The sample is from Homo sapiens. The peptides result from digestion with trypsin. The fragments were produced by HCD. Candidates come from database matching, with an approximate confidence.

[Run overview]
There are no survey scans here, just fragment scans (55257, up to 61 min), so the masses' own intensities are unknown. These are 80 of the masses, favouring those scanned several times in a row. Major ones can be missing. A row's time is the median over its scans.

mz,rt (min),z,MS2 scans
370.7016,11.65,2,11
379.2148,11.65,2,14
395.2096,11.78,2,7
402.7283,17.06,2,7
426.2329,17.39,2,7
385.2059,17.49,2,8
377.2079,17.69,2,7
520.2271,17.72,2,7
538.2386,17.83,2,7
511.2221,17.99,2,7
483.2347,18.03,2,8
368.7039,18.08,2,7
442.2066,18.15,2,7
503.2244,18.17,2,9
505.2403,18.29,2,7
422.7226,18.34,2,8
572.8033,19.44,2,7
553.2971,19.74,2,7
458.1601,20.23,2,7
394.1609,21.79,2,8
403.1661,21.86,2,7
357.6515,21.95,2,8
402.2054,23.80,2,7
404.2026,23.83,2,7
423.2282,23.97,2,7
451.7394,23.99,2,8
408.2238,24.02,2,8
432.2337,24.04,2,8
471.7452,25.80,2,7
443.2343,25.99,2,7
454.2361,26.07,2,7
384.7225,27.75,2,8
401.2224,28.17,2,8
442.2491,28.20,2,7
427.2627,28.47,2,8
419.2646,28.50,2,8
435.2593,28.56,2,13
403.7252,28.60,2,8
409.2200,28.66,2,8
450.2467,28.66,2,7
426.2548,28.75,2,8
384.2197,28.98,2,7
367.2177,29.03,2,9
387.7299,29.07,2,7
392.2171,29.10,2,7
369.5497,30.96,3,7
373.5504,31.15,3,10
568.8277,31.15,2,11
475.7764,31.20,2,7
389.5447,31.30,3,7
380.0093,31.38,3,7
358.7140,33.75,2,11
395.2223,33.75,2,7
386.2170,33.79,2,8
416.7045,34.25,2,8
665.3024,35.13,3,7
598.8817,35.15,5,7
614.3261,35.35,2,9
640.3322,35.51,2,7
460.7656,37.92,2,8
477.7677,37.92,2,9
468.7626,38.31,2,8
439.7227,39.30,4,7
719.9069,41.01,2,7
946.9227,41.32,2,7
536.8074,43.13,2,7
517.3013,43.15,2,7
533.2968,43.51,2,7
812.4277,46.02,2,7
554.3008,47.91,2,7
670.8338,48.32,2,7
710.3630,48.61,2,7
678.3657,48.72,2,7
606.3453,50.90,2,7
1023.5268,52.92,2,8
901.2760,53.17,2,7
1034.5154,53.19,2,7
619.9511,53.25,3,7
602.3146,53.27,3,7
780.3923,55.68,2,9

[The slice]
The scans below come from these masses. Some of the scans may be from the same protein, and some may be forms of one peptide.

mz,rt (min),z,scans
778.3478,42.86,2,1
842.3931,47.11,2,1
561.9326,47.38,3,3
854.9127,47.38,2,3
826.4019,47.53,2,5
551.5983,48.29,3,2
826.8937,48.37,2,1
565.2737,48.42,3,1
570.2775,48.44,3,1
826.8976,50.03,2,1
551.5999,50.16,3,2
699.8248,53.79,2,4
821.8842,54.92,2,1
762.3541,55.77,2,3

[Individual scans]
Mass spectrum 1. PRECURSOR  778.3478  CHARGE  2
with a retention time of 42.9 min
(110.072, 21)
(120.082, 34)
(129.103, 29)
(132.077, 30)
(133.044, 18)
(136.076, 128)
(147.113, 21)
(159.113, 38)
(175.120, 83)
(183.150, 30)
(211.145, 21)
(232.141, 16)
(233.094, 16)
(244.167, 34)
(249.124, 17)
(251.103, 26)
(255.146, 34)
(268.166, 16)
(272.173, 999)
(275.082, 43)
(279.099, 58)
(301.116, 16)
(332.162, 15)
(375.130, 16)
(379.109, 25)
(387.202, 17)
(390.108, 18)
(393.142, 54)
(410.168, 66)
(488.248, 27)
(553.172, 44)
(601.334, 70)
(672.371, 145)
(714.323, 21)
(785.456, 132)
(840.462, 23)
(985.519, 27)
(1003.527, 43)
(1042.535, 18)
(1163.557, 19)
Marked peaks: 175.120 y(1)+, 272.173 y(2)+, 387.202 y(3)+, 488.248 y(4)+, 601.334 y(5)+, 672.371 y(6)+, 785.456 y(7)+, 1003.527 y(8)+, 1163.557 y(9)+, 279.099 b(2)+, 393.142 b(3)+, 553.172 b(4)+, 255.146 y(2)-NH3+, 985.519 y(8)-H2O+, 375.130 b(3)-H2O+, 251.103 a(2)+, 275.082 internal NC[Carbamidomethyl], 332.162 internal W[Dioxidation]L, 379.109 internal C[Carbamidomethyl]W[Dioxidation], 390.108 internal DNC[Carbamidomethyl], 133.044 imm C(cam), 136.076 imm Y
Assignment: YDNC[Carbamidomethyl]W[Dioxidation]LALTDPR - very likely, 90%

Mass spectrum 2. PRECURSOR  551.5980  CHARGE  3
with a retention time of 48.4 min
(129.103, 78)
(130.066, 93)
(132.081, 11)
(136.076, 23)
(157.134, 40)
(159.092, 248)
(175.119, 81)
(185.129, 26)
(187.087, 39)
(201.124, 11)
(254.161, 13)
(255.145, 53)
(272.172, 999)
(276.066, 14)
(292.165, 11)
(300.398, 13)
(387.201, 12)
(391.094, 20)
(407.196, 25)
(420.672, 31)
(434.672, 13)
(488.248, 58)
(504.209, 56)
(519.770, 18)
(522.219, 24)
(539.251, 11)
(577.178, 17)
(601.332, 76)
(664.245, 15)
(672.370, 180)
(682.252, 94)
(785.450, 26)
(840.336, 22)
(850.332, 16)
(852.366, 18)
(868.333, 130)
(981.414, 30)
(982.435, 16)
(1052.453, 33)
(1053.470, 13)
Relative to scan 1, the neutral mass is about 97.09 Da heavier. Recurring here: that scan's y(1)+, y(2)+, y(3)+, y(4)+, y(5)+, y(6)+ and y(7)+.
Marked peaks: 175.119 y(1)+, 272.172 y(2)+, 387.201 y(3)+, 488.248 y(4)+, 601.332 y(5)+, 672.370 y(6)+, 785.450 y(7)+, 292.165 b(2)+, 407.196 b(3)+, 522.219 b(4)+, 682.252 b(5)+, 868.333 b(6)+, 434.672 b(6)++, 981.414 b(7)+, 1052.453 b(8)+, 254.161 y(2)-H2O+, 255.145 y(2)-NH3+, 504.209 b(4)-H2O+, 664.245 b(5)-H2O+, 840.336 a(6)+, 157.134 internal LA-CO, 185.129 internal LA, 276.066 internal N[Deamidated]C[Carbamidomethyl], 391.094 internal DN[Deamidated]C[Carbamidomethyl], 136.076 imm Y, 159.092 imm W
Assignment: KYDN[Deamidated]C[Carbamidomethyl]WLALTDPR - near certain, 99%

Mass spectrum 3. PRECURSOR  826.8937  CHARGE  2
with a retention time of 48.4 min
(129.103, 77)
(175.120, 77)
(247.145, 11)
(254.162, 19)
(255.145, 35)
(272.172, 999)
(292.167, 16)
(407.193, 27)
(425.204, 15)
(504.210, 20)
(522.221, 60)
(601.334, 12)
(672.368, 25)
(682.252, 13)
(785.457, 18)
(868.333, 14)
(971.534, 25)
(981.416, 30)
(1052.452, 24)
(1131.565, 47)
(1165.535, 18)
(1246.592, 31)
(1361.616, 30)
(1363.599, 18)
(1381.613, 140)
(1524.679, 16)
The same neutral mass as scan 2, at another charge and at about the same time. Shared peaks include that scan's b(6)+, b(7)+, b(8)+, y(1)+, y(2)+, y(5)+, y(6)+ and y(7)+.
Marked peaks: 175.120 y(1)+, 272.172 y(2)+, 601.334 y(5)+, 672.368 y(6)+, 785.457 y(7)+, 971.534 y(8)+, 1131.565 y(9)+, 1246.592 y(10)+, 1361.616 y(11)+, 1524.679 y(12)+, 292.167 b(2)+, 407.193 b(3)+, 522.221 b(4)+, 682.252 b(5)+, 868.333 b(6)+, 981.416 b(7)+, 1052.452 b(8)+, 1165.535 b(9)+, 1381.613 b(11)+, 254.162 y(2)-H2O+, 255.145 y(2)-NH3+, 504.210 b(4)-H2O+, 1363.599 b(11)-H2O+
Assignment: KYDN[Deamidated]C[Carbamidomethyl]WLALTDPR - near certain, 99%

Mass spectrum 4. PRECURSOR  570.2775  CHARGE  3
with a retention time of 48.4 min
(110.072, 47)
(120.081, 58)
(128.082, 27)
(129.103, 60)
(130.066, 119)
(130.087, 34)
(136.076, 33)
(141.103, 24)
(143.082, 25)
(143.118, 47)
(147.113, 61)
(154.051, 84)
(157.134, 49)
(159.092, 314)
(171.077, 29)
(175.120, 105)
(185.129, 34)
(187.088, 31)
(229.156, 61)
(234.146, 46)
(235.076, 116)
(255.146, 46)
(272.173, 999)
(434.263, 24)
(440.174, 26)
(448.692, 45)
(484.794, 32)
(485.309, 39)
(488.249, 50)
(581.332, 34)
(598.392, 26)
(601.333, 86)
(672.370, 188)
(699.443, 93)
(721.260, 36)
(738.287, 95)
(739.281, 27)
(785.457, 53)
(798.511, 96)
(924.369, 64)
Marked peaks: 175.120 y(1)+, 272.173 y(2)+, 488.249 y(4)+, 601.333 y(5)+, 672.370 y(6)+, 785.457 y(7)+, 738.287 b(5)+, 924.369 b(6)+, 255.146 y(2)-NH3+, 721.260 b(5)-NH3+, 157.134 internal LA-CO, 185.129 internal LA, 136.076 imm Y, 159.092 imm W
Assignment: K[Carbamidomethyl]YDNC[Carbamidomethyl]WLALTDPR - long shot, 25% or KYD[Carbamidomethyl]NC[Carbamidomethyl]WLALTDPR - long shot, 20% or [Carbamidomethyl]-KYDNC[Carbamidomethyl]WLALTDPR - long shot, 15%

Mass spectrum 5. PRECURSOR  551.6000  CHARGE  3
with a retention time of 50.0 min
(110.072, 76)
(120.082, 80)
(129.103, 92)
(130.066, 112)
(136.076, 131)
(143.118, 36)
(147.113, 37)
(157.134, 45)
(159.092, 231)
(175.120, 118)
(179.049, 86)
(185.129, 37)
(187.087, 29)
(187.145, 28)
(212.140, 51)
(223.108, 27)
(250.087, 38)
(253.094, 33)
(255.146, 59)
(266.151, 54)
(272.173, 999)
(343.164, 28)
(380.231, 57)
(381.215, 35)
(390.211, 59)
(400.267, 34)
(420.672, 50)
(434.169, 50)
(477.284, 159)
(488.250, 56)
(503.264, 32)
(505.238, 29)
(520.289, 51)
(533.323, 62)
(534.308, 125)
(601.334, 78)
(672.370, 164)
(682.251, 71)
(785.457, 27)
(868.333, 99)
Same neutral mass as scan 3, at another charge, but 2 min later. Shared peaks include scan 3's b(5)+, b(6)+, y(1)+, y(2)+, y(5)+, y(6)+ and y(7)+.
Marked peaks: 175.120 y(1)+, 272.173 y(2)+, 488.250 y(4)+, 601.334 y(5)+, 672.370 y(6)+, 785.457 y(7)+, 682.251 b(5)+, 868.333 b(6)+, 255.146 y(2)-NH3+, 157.134 internal LA-CO, 185.129 internal LA, 136.076 imm Y, 159.092 imm W
Assignment: KYDN[Deamidated]C[Carbamidomethyl]WLALTDPR - very likely, 95%

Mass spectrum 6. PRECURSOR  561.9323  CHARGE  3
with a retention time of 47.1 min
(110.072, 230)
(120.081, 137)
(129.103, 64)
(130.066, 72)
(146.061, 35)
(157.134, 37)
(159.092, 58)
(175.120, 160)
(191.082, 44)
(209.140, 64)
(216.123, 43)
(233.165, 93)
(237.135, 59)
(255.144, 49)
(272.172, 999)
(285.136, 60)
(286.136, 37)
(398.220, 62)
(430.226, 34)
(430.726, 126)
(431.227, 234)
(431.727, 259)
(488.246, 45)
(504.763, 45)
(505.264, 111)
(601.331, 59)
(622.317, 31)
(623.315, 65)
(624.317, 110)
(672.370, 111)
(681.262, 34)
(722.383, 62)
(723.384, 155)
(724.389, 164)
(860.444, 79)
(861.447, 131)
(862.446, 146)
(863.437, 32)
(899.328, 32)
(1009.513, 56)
Relative to scan 1, the neutral mass is about 128.09 Da heavier. Recurring here: scan 1's y(1)+, y(2)+, y(4)+, y(5)+ and y(6)+. Shifted by that mass: scan 1's b(4)+ to 681.262 (b(5)+ here).
Marked peaks: 175.120 y(1)+, 272.172 y(2)+, 488.246 y(4)+, 601.331 y(5)+, 672.370 y(6)+, 681.262 b(5)+, 899.328 b(6)+, 255.144 y(2)-NH3+, 159.092 imm W
Assignment: KYDNC[Carbamidomethyl]W[Dioxidation]LALTDPR - very likely, 90%

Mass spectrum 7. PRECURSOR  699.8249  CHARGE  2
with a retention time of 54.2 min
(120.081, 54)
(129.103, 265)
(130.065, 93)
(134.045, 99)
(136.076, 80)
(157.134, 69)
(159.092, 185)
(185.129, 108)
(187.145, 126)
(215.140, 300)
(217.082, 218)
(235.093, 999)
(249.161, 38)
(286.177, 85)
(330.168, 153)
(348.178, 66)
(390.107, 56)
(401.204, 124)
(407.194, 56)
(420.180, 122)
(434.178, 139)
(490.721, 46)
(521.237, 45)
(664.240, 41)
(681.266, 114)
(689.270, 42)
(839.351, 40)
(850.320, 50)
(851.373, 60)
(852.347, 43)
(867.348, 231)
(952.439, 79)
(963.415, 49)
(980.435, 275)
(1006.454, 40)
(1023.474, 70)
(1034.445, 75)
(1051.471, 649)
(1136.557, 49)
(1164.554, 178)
Marked peaks: 134.045 y(1)+, 235.093 y(2)+, 348.178 y(3)+, 407.194 b(3)+, 521.237 b(4)+, 681.266 b(5)+, 867.348 b(6)+, 434.178 b(6)++, 980.435 b(7)+, 490.721 b(7)++, 1051.471 b(8)+, 1164.554 b(9)+, 217.082 y(2)-H2O+, 330.168 y(3)-H2O+, 401.204 y(4)-H2O+, 664.240 b(5)-NH3+, 850.320 b(6)-NH3+, 963.415 b(7)-NH3+, 1034.445 b(8)-NH3+, 839.351 a(6)+, 952.439 a(7)+, 1023.474 a(8)+, 1136.557 a(9)+, 157.134 internal LA-CO, 185.129 internal LA, 187.145 internal LT-CO, 215.140 internal LT, 286.177 internal ALT, 390.107 internal DNC[Carbamidomethyl], 136.076 imm Y, 159.092 imm W
Assignment: KYDNC[Carbamidomethyl]WLALTD - near certain, 99%

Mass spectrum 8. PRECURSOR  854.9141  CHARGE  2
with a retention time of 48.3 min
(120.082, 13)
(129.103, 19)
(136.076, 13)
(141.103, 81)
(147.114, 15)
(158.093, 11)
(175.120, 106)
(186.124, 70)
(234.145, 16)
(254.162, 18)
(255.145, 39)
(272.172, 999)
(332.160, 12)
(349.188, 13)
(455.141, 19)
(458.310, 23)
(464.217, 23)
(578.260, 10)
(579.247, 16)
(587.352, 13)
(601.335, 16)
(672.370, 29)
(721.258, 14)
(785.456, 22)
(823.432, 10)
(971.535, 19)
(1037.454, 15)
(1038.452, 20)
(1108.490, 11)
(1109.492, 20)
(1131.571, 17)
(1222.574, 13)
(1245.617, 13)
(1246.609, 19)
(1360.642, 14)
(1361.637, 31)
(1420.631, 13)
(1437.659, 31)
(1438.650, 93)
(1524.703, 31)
Relative to scan 6, this peptide measures about 25.04 Da heavier. Recurring here: scan 6's y(1)+, y(2)+, y(5)+ and y(6)+.
Marked peaks: 175.120 y(1)+, 272.172 y(2)+, 601.335 y(5)+, 672.370 y(6)+, 785.456 y(7)+, 971.535 y(8)+, 1131.571 y(9)+, 1245.617 y(10)+, 1360.642 y(11)+, 349.188 b(2)+, 464.217 b(3)+, 578.260 b(4)+, 1037.454 b(7)+, 1108.490 b(8)+, 1437.659 b(11)+, 158.093 y(1)-NH3+, 254.162 y(2)-H2O+, 255.145 y(2)-NH3+, 332.160 b(2)-NH3+, 721.258 b(5)-NH3+, 1420.631 b(11)-NH3+, 136.076 imm Y
Assignment: K[Carbamidomethyl]YDNC[Carbamidomethyl]WLALTDPR - likely, 65% or [Carbamidomethyl]-KYDNC[Carbamidomethyl]WLALTDPR - long shot, 25%

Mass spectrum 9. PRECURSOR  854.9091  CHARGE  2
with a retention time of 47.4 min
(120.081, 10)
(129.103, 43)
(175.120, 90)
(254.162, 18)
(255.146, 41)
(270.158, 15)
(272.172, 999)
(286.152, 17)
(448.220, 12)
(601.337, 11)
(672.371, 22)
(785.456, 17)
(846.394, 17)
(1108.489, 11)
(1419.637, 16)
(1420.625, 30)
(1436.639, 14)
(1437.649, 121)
Marked peaks: 175.120 y(1)+, 272.172 y(2)+, 601.337 y(5)+, 672.371 y(6)+, 785.456 y(7)+, 1108.489 b(8)+, 1437.649 b(11)+, 254.162 y(2)-H2O+, 255.146 y(2)-NH3+, 1419.637 b(11)-H2O+, 1420.625 b(11)-NH3+, 846.394 precursor-NH3++
Assignment: KYD[Carbamidomethyl]NC[Carbamidomethyl]WLALTDPR - long shot, 25% or K[Carbamidomethyl]YDNC[Carbamidomethyl]WLALTDPR - long shot, 10%

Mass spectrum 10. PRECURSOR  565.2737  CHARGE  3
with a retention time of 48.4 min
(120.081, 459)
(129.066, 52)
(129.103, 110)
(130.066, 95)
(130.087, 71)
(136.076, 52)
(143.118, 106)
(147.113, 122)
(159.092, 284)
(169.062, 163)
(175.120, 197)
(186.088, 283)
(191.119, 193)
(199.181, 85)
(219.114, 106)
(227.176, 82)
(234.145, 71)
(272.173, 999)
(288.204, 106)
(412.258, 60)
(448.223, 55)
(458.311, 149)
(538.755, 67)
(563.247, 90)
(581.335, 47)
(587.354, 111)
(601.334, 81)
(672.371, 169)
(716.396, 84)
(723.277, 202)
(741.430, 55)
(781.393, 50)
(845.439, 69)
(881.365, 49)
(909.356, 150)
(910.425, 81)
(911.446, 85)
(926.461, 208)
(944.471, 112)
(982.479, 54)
Marked peaks: 175.120 y(1)+, 272.173 y(2)+, 601.334 y(5)+, 672.371 y(6)+, 563.247 b(4)+, 723.277 b(5)+, 909.356 b(6)+, 143.118 a(1)+, 881.365 a(6)+, 136.076 imm Y, 159.092 imm W
Assignment: [Acetyl]-KYDNC[Carbamidomethyl]WLALTDPR - long shot, 35%

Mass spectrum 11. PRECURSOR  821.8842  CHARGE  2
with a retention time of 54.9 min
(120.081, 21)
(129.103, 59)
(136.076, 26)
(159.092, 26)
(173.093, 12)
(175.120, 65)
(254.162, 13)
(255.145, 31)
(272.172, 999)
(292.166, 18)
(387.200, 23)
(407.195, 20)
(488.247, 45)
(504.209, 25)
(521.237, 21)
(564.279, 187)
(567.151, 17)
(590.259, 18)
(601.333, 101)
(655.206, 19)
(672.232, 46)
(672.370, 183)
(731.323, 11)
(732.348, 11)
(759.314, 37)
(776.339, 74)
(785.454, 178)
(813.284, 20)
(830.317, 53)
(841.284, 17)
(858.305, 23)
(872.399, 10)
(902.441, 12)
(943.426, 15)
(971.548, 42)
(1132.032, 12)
Compared with scan 2, this peptide measures about 10.02 Da lighter. Recurring here: that scan's b(3)+, y(1)+, y(2)+, y(3)+, y(4)+, y(5)+, y(6)+ and y(7)+. Moved by the same mass: that scan's b(5)+ to 672.232, b(6)+ to 858.305.
Marked peaks: 175.120 y(1)+, 272.172 y(2)+, 387.200 y(3)+, 488.247 y(4)+, 601.333 y(5)+, 672.370 y(6)+, 785.454 y(7)+, 292.166 b(2)+, 407.195 b(3)+, 521.237 b(4)+, 672.232 b(5)+, 858.305 b(6)+, 254.162 y(2)-H2O+, 255.145 y(2)-NH3+, 504.209 b(4)-NH3+, 655.206 b(5)-NH3+, 841.284 b(6)-NH3+, 830.317 a(6)+, 567.151 internal DNC[Trioxidation]W, 136.076 imm Y, 159.092 imm W
Assignment: KYDNC[Trioxidation]WLALTDPR - very likely, 90%

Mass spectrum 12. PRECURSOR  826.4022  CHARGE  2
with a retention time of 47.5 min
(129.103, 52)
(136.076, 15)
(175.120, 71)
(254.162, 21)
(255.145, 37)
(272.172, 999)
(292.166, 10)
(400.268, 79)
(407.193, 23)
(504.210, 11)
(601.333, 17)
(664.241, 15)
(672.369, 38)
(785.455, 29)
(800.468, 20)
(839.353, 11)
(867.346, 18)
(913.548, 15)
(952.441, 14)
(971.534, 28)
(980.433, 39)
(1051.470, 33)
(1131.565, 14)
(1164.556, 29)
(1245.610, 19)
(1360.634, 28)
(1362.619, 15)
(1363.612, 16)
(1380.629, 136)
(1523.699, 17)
Compared with scan 2, this peptide measures about 0.98 Da lighter. Recurring here: scan 2's b(2)+, b(3)+, y(1)+, y(2)+, y(5)+, y(6)+ and y(7)+. Moved by the same mass: scan 2's b(6)+ to 867.346, b(7)+ to 980.433, b(8)+ to 1051.470.
Marked peaks: 175.120 y(1)+, 272.172 y(2)+, 601.333 y(5)+, 672.369 y(6)+, 785.455 y(7)+, 971.534 y(8)+, 1131.565 y(9)+, 1245.610 y(10)+, 1360.634 y(11)+, 1523.699 y(12)+, 292.166 b(2)+, 407.193 b(3)+, 867.346 b(6)+, 980.433 b(7)+, 1051.470 b(8)+, 1164.556 b(9)+, 1380.629 b(11)+, 254.162 y(2)-H2O+, 255.145 y(2)-NH3+, 504.210 b(4)-NH3+, 664.241 b(5)-NH3+, 1362.619 b(11)-H2O+, 1363.612 b(11)-NH3+, 839.353 a(6)+, 952.441 a(7)+, 136.076 imm Y
Assignment: KYDNC[Carbamidomethyl]WLALTDPR - near certain, 99%

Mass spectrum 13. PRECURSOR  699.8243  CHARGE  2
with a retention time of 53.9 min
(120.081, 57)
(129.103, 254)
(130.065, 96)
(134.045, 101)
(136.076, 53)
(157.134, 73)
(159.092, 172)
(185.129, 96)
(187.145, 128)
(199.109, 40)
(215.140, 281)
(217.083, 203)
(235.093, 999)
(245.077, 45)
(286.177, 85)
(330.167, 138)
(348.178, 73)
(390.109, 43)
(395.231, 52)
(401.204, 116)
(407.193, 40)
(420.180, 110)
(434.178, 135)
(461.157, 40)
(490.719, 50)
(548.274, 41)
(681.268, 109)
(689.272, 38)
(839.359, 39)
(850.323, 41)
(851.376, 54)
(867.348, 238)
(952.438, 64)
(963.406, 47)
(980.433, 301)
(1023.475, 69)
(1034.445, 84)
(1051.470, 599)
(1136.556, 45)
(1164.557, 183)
The same precursor as scan 7 and at about the same time. The peaks in common include that scan's b(6)++, b(7)+, b(7)++, b(8)+, b(9)+, y(1)+, y(2)+ and y(3)+.
Marked peaks: 134.045 y(1)+, 235.093 y(2)+, 348.178 y(3)+, 407.193 b(3)+, 681.268 b(5)+, 867.348 b(6)+, 434.178 b(6)++, 980.433 b(7)+, 490.719 b(7)++, 1051.470 b(8)+, 1164.557 b(9)+, 217.083 y(2)-H2O+, 330.167 y(3)-H2O+, 401.204 y(4)-H2O+, 850.323 b(6)-NH3+, 963.406 b(7)-NH3+, 1034.445 b(8)-NH3+, 839.359 a(6)+, 952.438 a(7)+, 1023.475 a(8)+, 1136.556 a(9)+, 157.134 internal LA-CO, 185.129 internal LA, 187.145 internal LT-CO, 215.140 internal LT, 286.177 internal ALT, 390.109 internal DNC[Carbamidomethyl], 136.076 imm Y, 159.092 imm W
Assignment: KYDNC[Carbamidomethyl]WLALTD - near certain, 99%

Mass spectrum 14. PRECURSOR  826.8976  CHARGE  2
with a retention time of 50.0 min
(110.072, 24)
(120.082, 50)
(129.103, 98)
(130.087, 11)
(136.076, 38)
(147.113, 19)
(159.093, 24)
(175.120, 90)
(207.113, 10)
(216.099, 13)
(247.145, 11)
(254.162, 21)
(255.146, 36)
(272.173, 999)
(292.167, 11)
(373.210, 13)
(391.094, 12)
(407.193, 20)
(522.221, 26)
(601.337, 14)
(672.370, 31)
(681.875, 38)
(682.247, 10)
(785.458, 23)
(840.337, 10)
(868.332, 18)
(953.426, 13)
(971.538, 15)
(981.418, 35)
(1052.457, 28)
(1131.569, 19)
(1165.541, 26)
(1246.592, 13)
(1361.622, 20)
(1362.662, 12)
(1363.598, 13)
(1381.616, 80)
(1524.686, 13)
Same neutral mass as scan 5, at another charge and at about the same time. Shared peaks include scan 5's b(5)+, b(6)+, y(1)+, y(2)+, y(5)+, y(6)+ and y(7)+.
Marked peaks: 175.120 y(1)+, 272.173 y(2)+, 601.337 y(5)+, 672.370 y(6)+, 785.458 y(7)+, 971.538 y(8)+, 1131.569 y(9)+, 1246.592 y(10)+, 1361.622 y(11)+, 1524.686 y(12)+, 292.167 b(2)+, 407.193 b(3)+, 522.221 b(4)+, 682.247 b(5)+, 868.332 b(6)+, 981.418 b(7)+, 1052.457 b(8)+, 1165.541 b(9)+, 1381.616 b(11)+, 254.162 y(2)-H2O+, 255.146 y(2)-NH3+, 1363.598 b(11)-H2O+, 840.337 a(6)+, 953.426 a(7)+, 391.094 internal DN[Deamidated]C[Carbamidomethyl], 136.076 imm Y, 159.093 imm W
Assignment: KYDN[Deamidated]C[Carbamidomethyl]WLALTDPR - near certain, 99%

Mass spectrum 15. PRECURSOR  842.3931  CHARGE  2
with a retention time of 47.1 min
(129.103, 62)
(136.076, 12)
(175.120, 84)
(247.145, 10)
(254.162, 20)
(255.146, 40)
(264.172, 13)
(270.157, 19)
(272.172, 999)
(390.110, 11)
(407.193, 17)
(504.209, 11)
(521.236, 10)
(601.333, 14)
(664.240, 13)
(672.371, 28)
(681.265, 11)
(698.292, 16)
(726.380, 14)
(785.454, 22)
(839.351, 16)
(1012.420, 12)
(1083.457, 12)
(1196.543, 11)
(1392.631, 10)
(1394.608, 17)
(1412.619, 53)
Same neutral mass as scan 6, at another charge and at about the same time. Shared peaks include scan 6's b(5)+, y(1)+, y(2)+, y(5)+ and y(6)+.
Marked peaks: 175.120 y(1)+, 272.172 y(2)+, 601.333 y(5)+, 672.371 y(6)+, 785.454 y(7)+, 1392.631 y(11)+, 407.193 b(3)+, 521.236 b(4)+, 681.265 b(5)+, 1012.420 b(7)+, 1083.457 b(8)+, 1196.543 b(9)+, 1412.619 b(11)+, 254.162 y(2)-H2O+, 255.146 y(2)-NH3+, 504.209 b(4)-NH3+, 664.240 b(5)-NH3+, 1394.608 b(11)-H2O+, 264.172 a(2)+, 390.110 internal DNC[Carbamidomethyl], 136.076 imm Y
Assignment: KYDNC[Carbamidomethyl]W[Dioxidation]LALTDPR - very likely, 90%

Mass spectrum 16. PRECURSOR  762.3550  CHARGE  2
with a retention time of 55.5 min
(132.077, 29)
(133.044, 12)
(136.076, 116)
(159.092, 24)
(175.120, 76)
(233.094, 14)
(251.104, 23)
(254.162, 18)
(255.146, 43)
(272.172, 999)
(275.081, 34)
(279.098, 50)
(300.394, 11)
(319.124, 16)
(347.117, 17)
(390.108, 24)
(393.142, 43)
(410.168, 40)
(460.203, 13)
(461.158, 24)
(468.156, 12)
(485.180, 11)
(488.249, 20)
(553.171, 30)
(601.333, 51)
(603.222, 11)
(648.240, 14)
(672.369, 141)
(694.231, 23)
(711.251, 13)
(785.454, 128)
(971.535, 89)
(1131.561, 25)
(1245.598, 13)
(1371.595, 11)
Relative to scan 1, the neutral mass is about 31.99 Da lighter. The peaks in common include scan 1's b(3)+, b(4)+, y(1)+, y(2)+, y(4)+, y(5)+, y(6)+ and y(7)+. Moved by the same mass: scan 1's y(8)+ to 971.535, y(9)+ to 1131.561.
Marked peaks: 175.120 y(1)+, 272.172 y(2)+, 488.249 y(4)+, 601.333 y(5)+, 672.369 y(6)+, 785.454 y(7)+, 971.535 y(8)+, 1131.561 y(9)+, 1245.598 y(10)+, 279.098 b(2)+, 393.142 b(3)+, 553.171 b(4)+, 254.162 y(2)-H2O+, 255.146 y(2)-NH3+, 251.104 a(2)+, 275.081 internal NC[Carbamidomethyl], 319.124 internal C[Carbamidomethyl]W-CO, 347.117 internal C[Carbamidomethyl]W, 390.108 internal DNC[Carbamidomethyl], 460.203 internal C[Carbamidomethyl]WL, 133.044 imm C(cam), 136.076 imm Y, 159.092 imm W
Assignment: YDNC[Carbamidomethyl]WLALTDPR - near certain, 99%

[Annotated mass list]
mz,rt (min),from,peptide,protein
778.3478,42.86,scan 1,YDNC[Carbamidomethyl]W[Dioxidation]LALTDPR,PCK1
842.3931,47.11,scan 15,KYDNC[Carbamidomethyl]W[Dioxidation]LALTDPR,PCK1
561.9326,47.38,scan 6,KYDNC[Carbamidomethyl]W[Dioxidation]LALTDPR,PCK1
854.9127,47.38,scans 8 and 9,K[Carbamidomethyl]YDNC[Carbamidomethyl]WLALTDPR (site uncertain),PCK1
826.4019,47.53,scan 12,KYDNC[Carbamidomethyl]WLALTDPR,PCK1
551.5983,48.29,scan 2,KYDN[Deamidated]C[Carbamidomethyl]WLALTDPR,PCK1
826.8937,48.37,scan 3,KYDN[Deamidated]C[Carbamidomethyl]WLALTDPR,PCK1
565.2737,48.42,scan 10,[Acetyl]-KYDNC[Carbamidomethyl]WLALTDPR (only a guess),"PCK1, if the peptide is right"
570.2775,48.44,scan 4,K[Carbamidomethyl]YDNC[Carbamidomethyl]WLALTDPR (only a guess),"PCK1, if the peptide is right"
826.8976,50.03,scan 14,KYDN[Deamidated]C[Carbamidomethyl]WLALTDPR,PCK1
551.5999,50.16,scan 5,KYDN[Deamidated]C[Carbamidomethyl]WLALTDPR,PCK1
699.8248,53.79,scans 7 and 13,KYDNC[Carbamidomethyl]WLALTD,PCK1
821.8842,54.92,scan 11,KYDNC[Trioxidation]WLALTDPR,PCK1
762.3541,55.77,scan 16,YDNC[Carbamidomethyl]WLALTDPR,PCK1

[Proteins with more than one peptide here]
- Scans 1, 2, 3, 5, 6, 7, 8, 11, 12, 13, 14, 15 and 16: 3 peptides of Phosphoenolpyruvate carboxykinase, cytosolic [GTP] (PCK1, P35558). These scans cover residues 71-83 of its 622 residues. Scans 4, 9 and 10 may belong here too.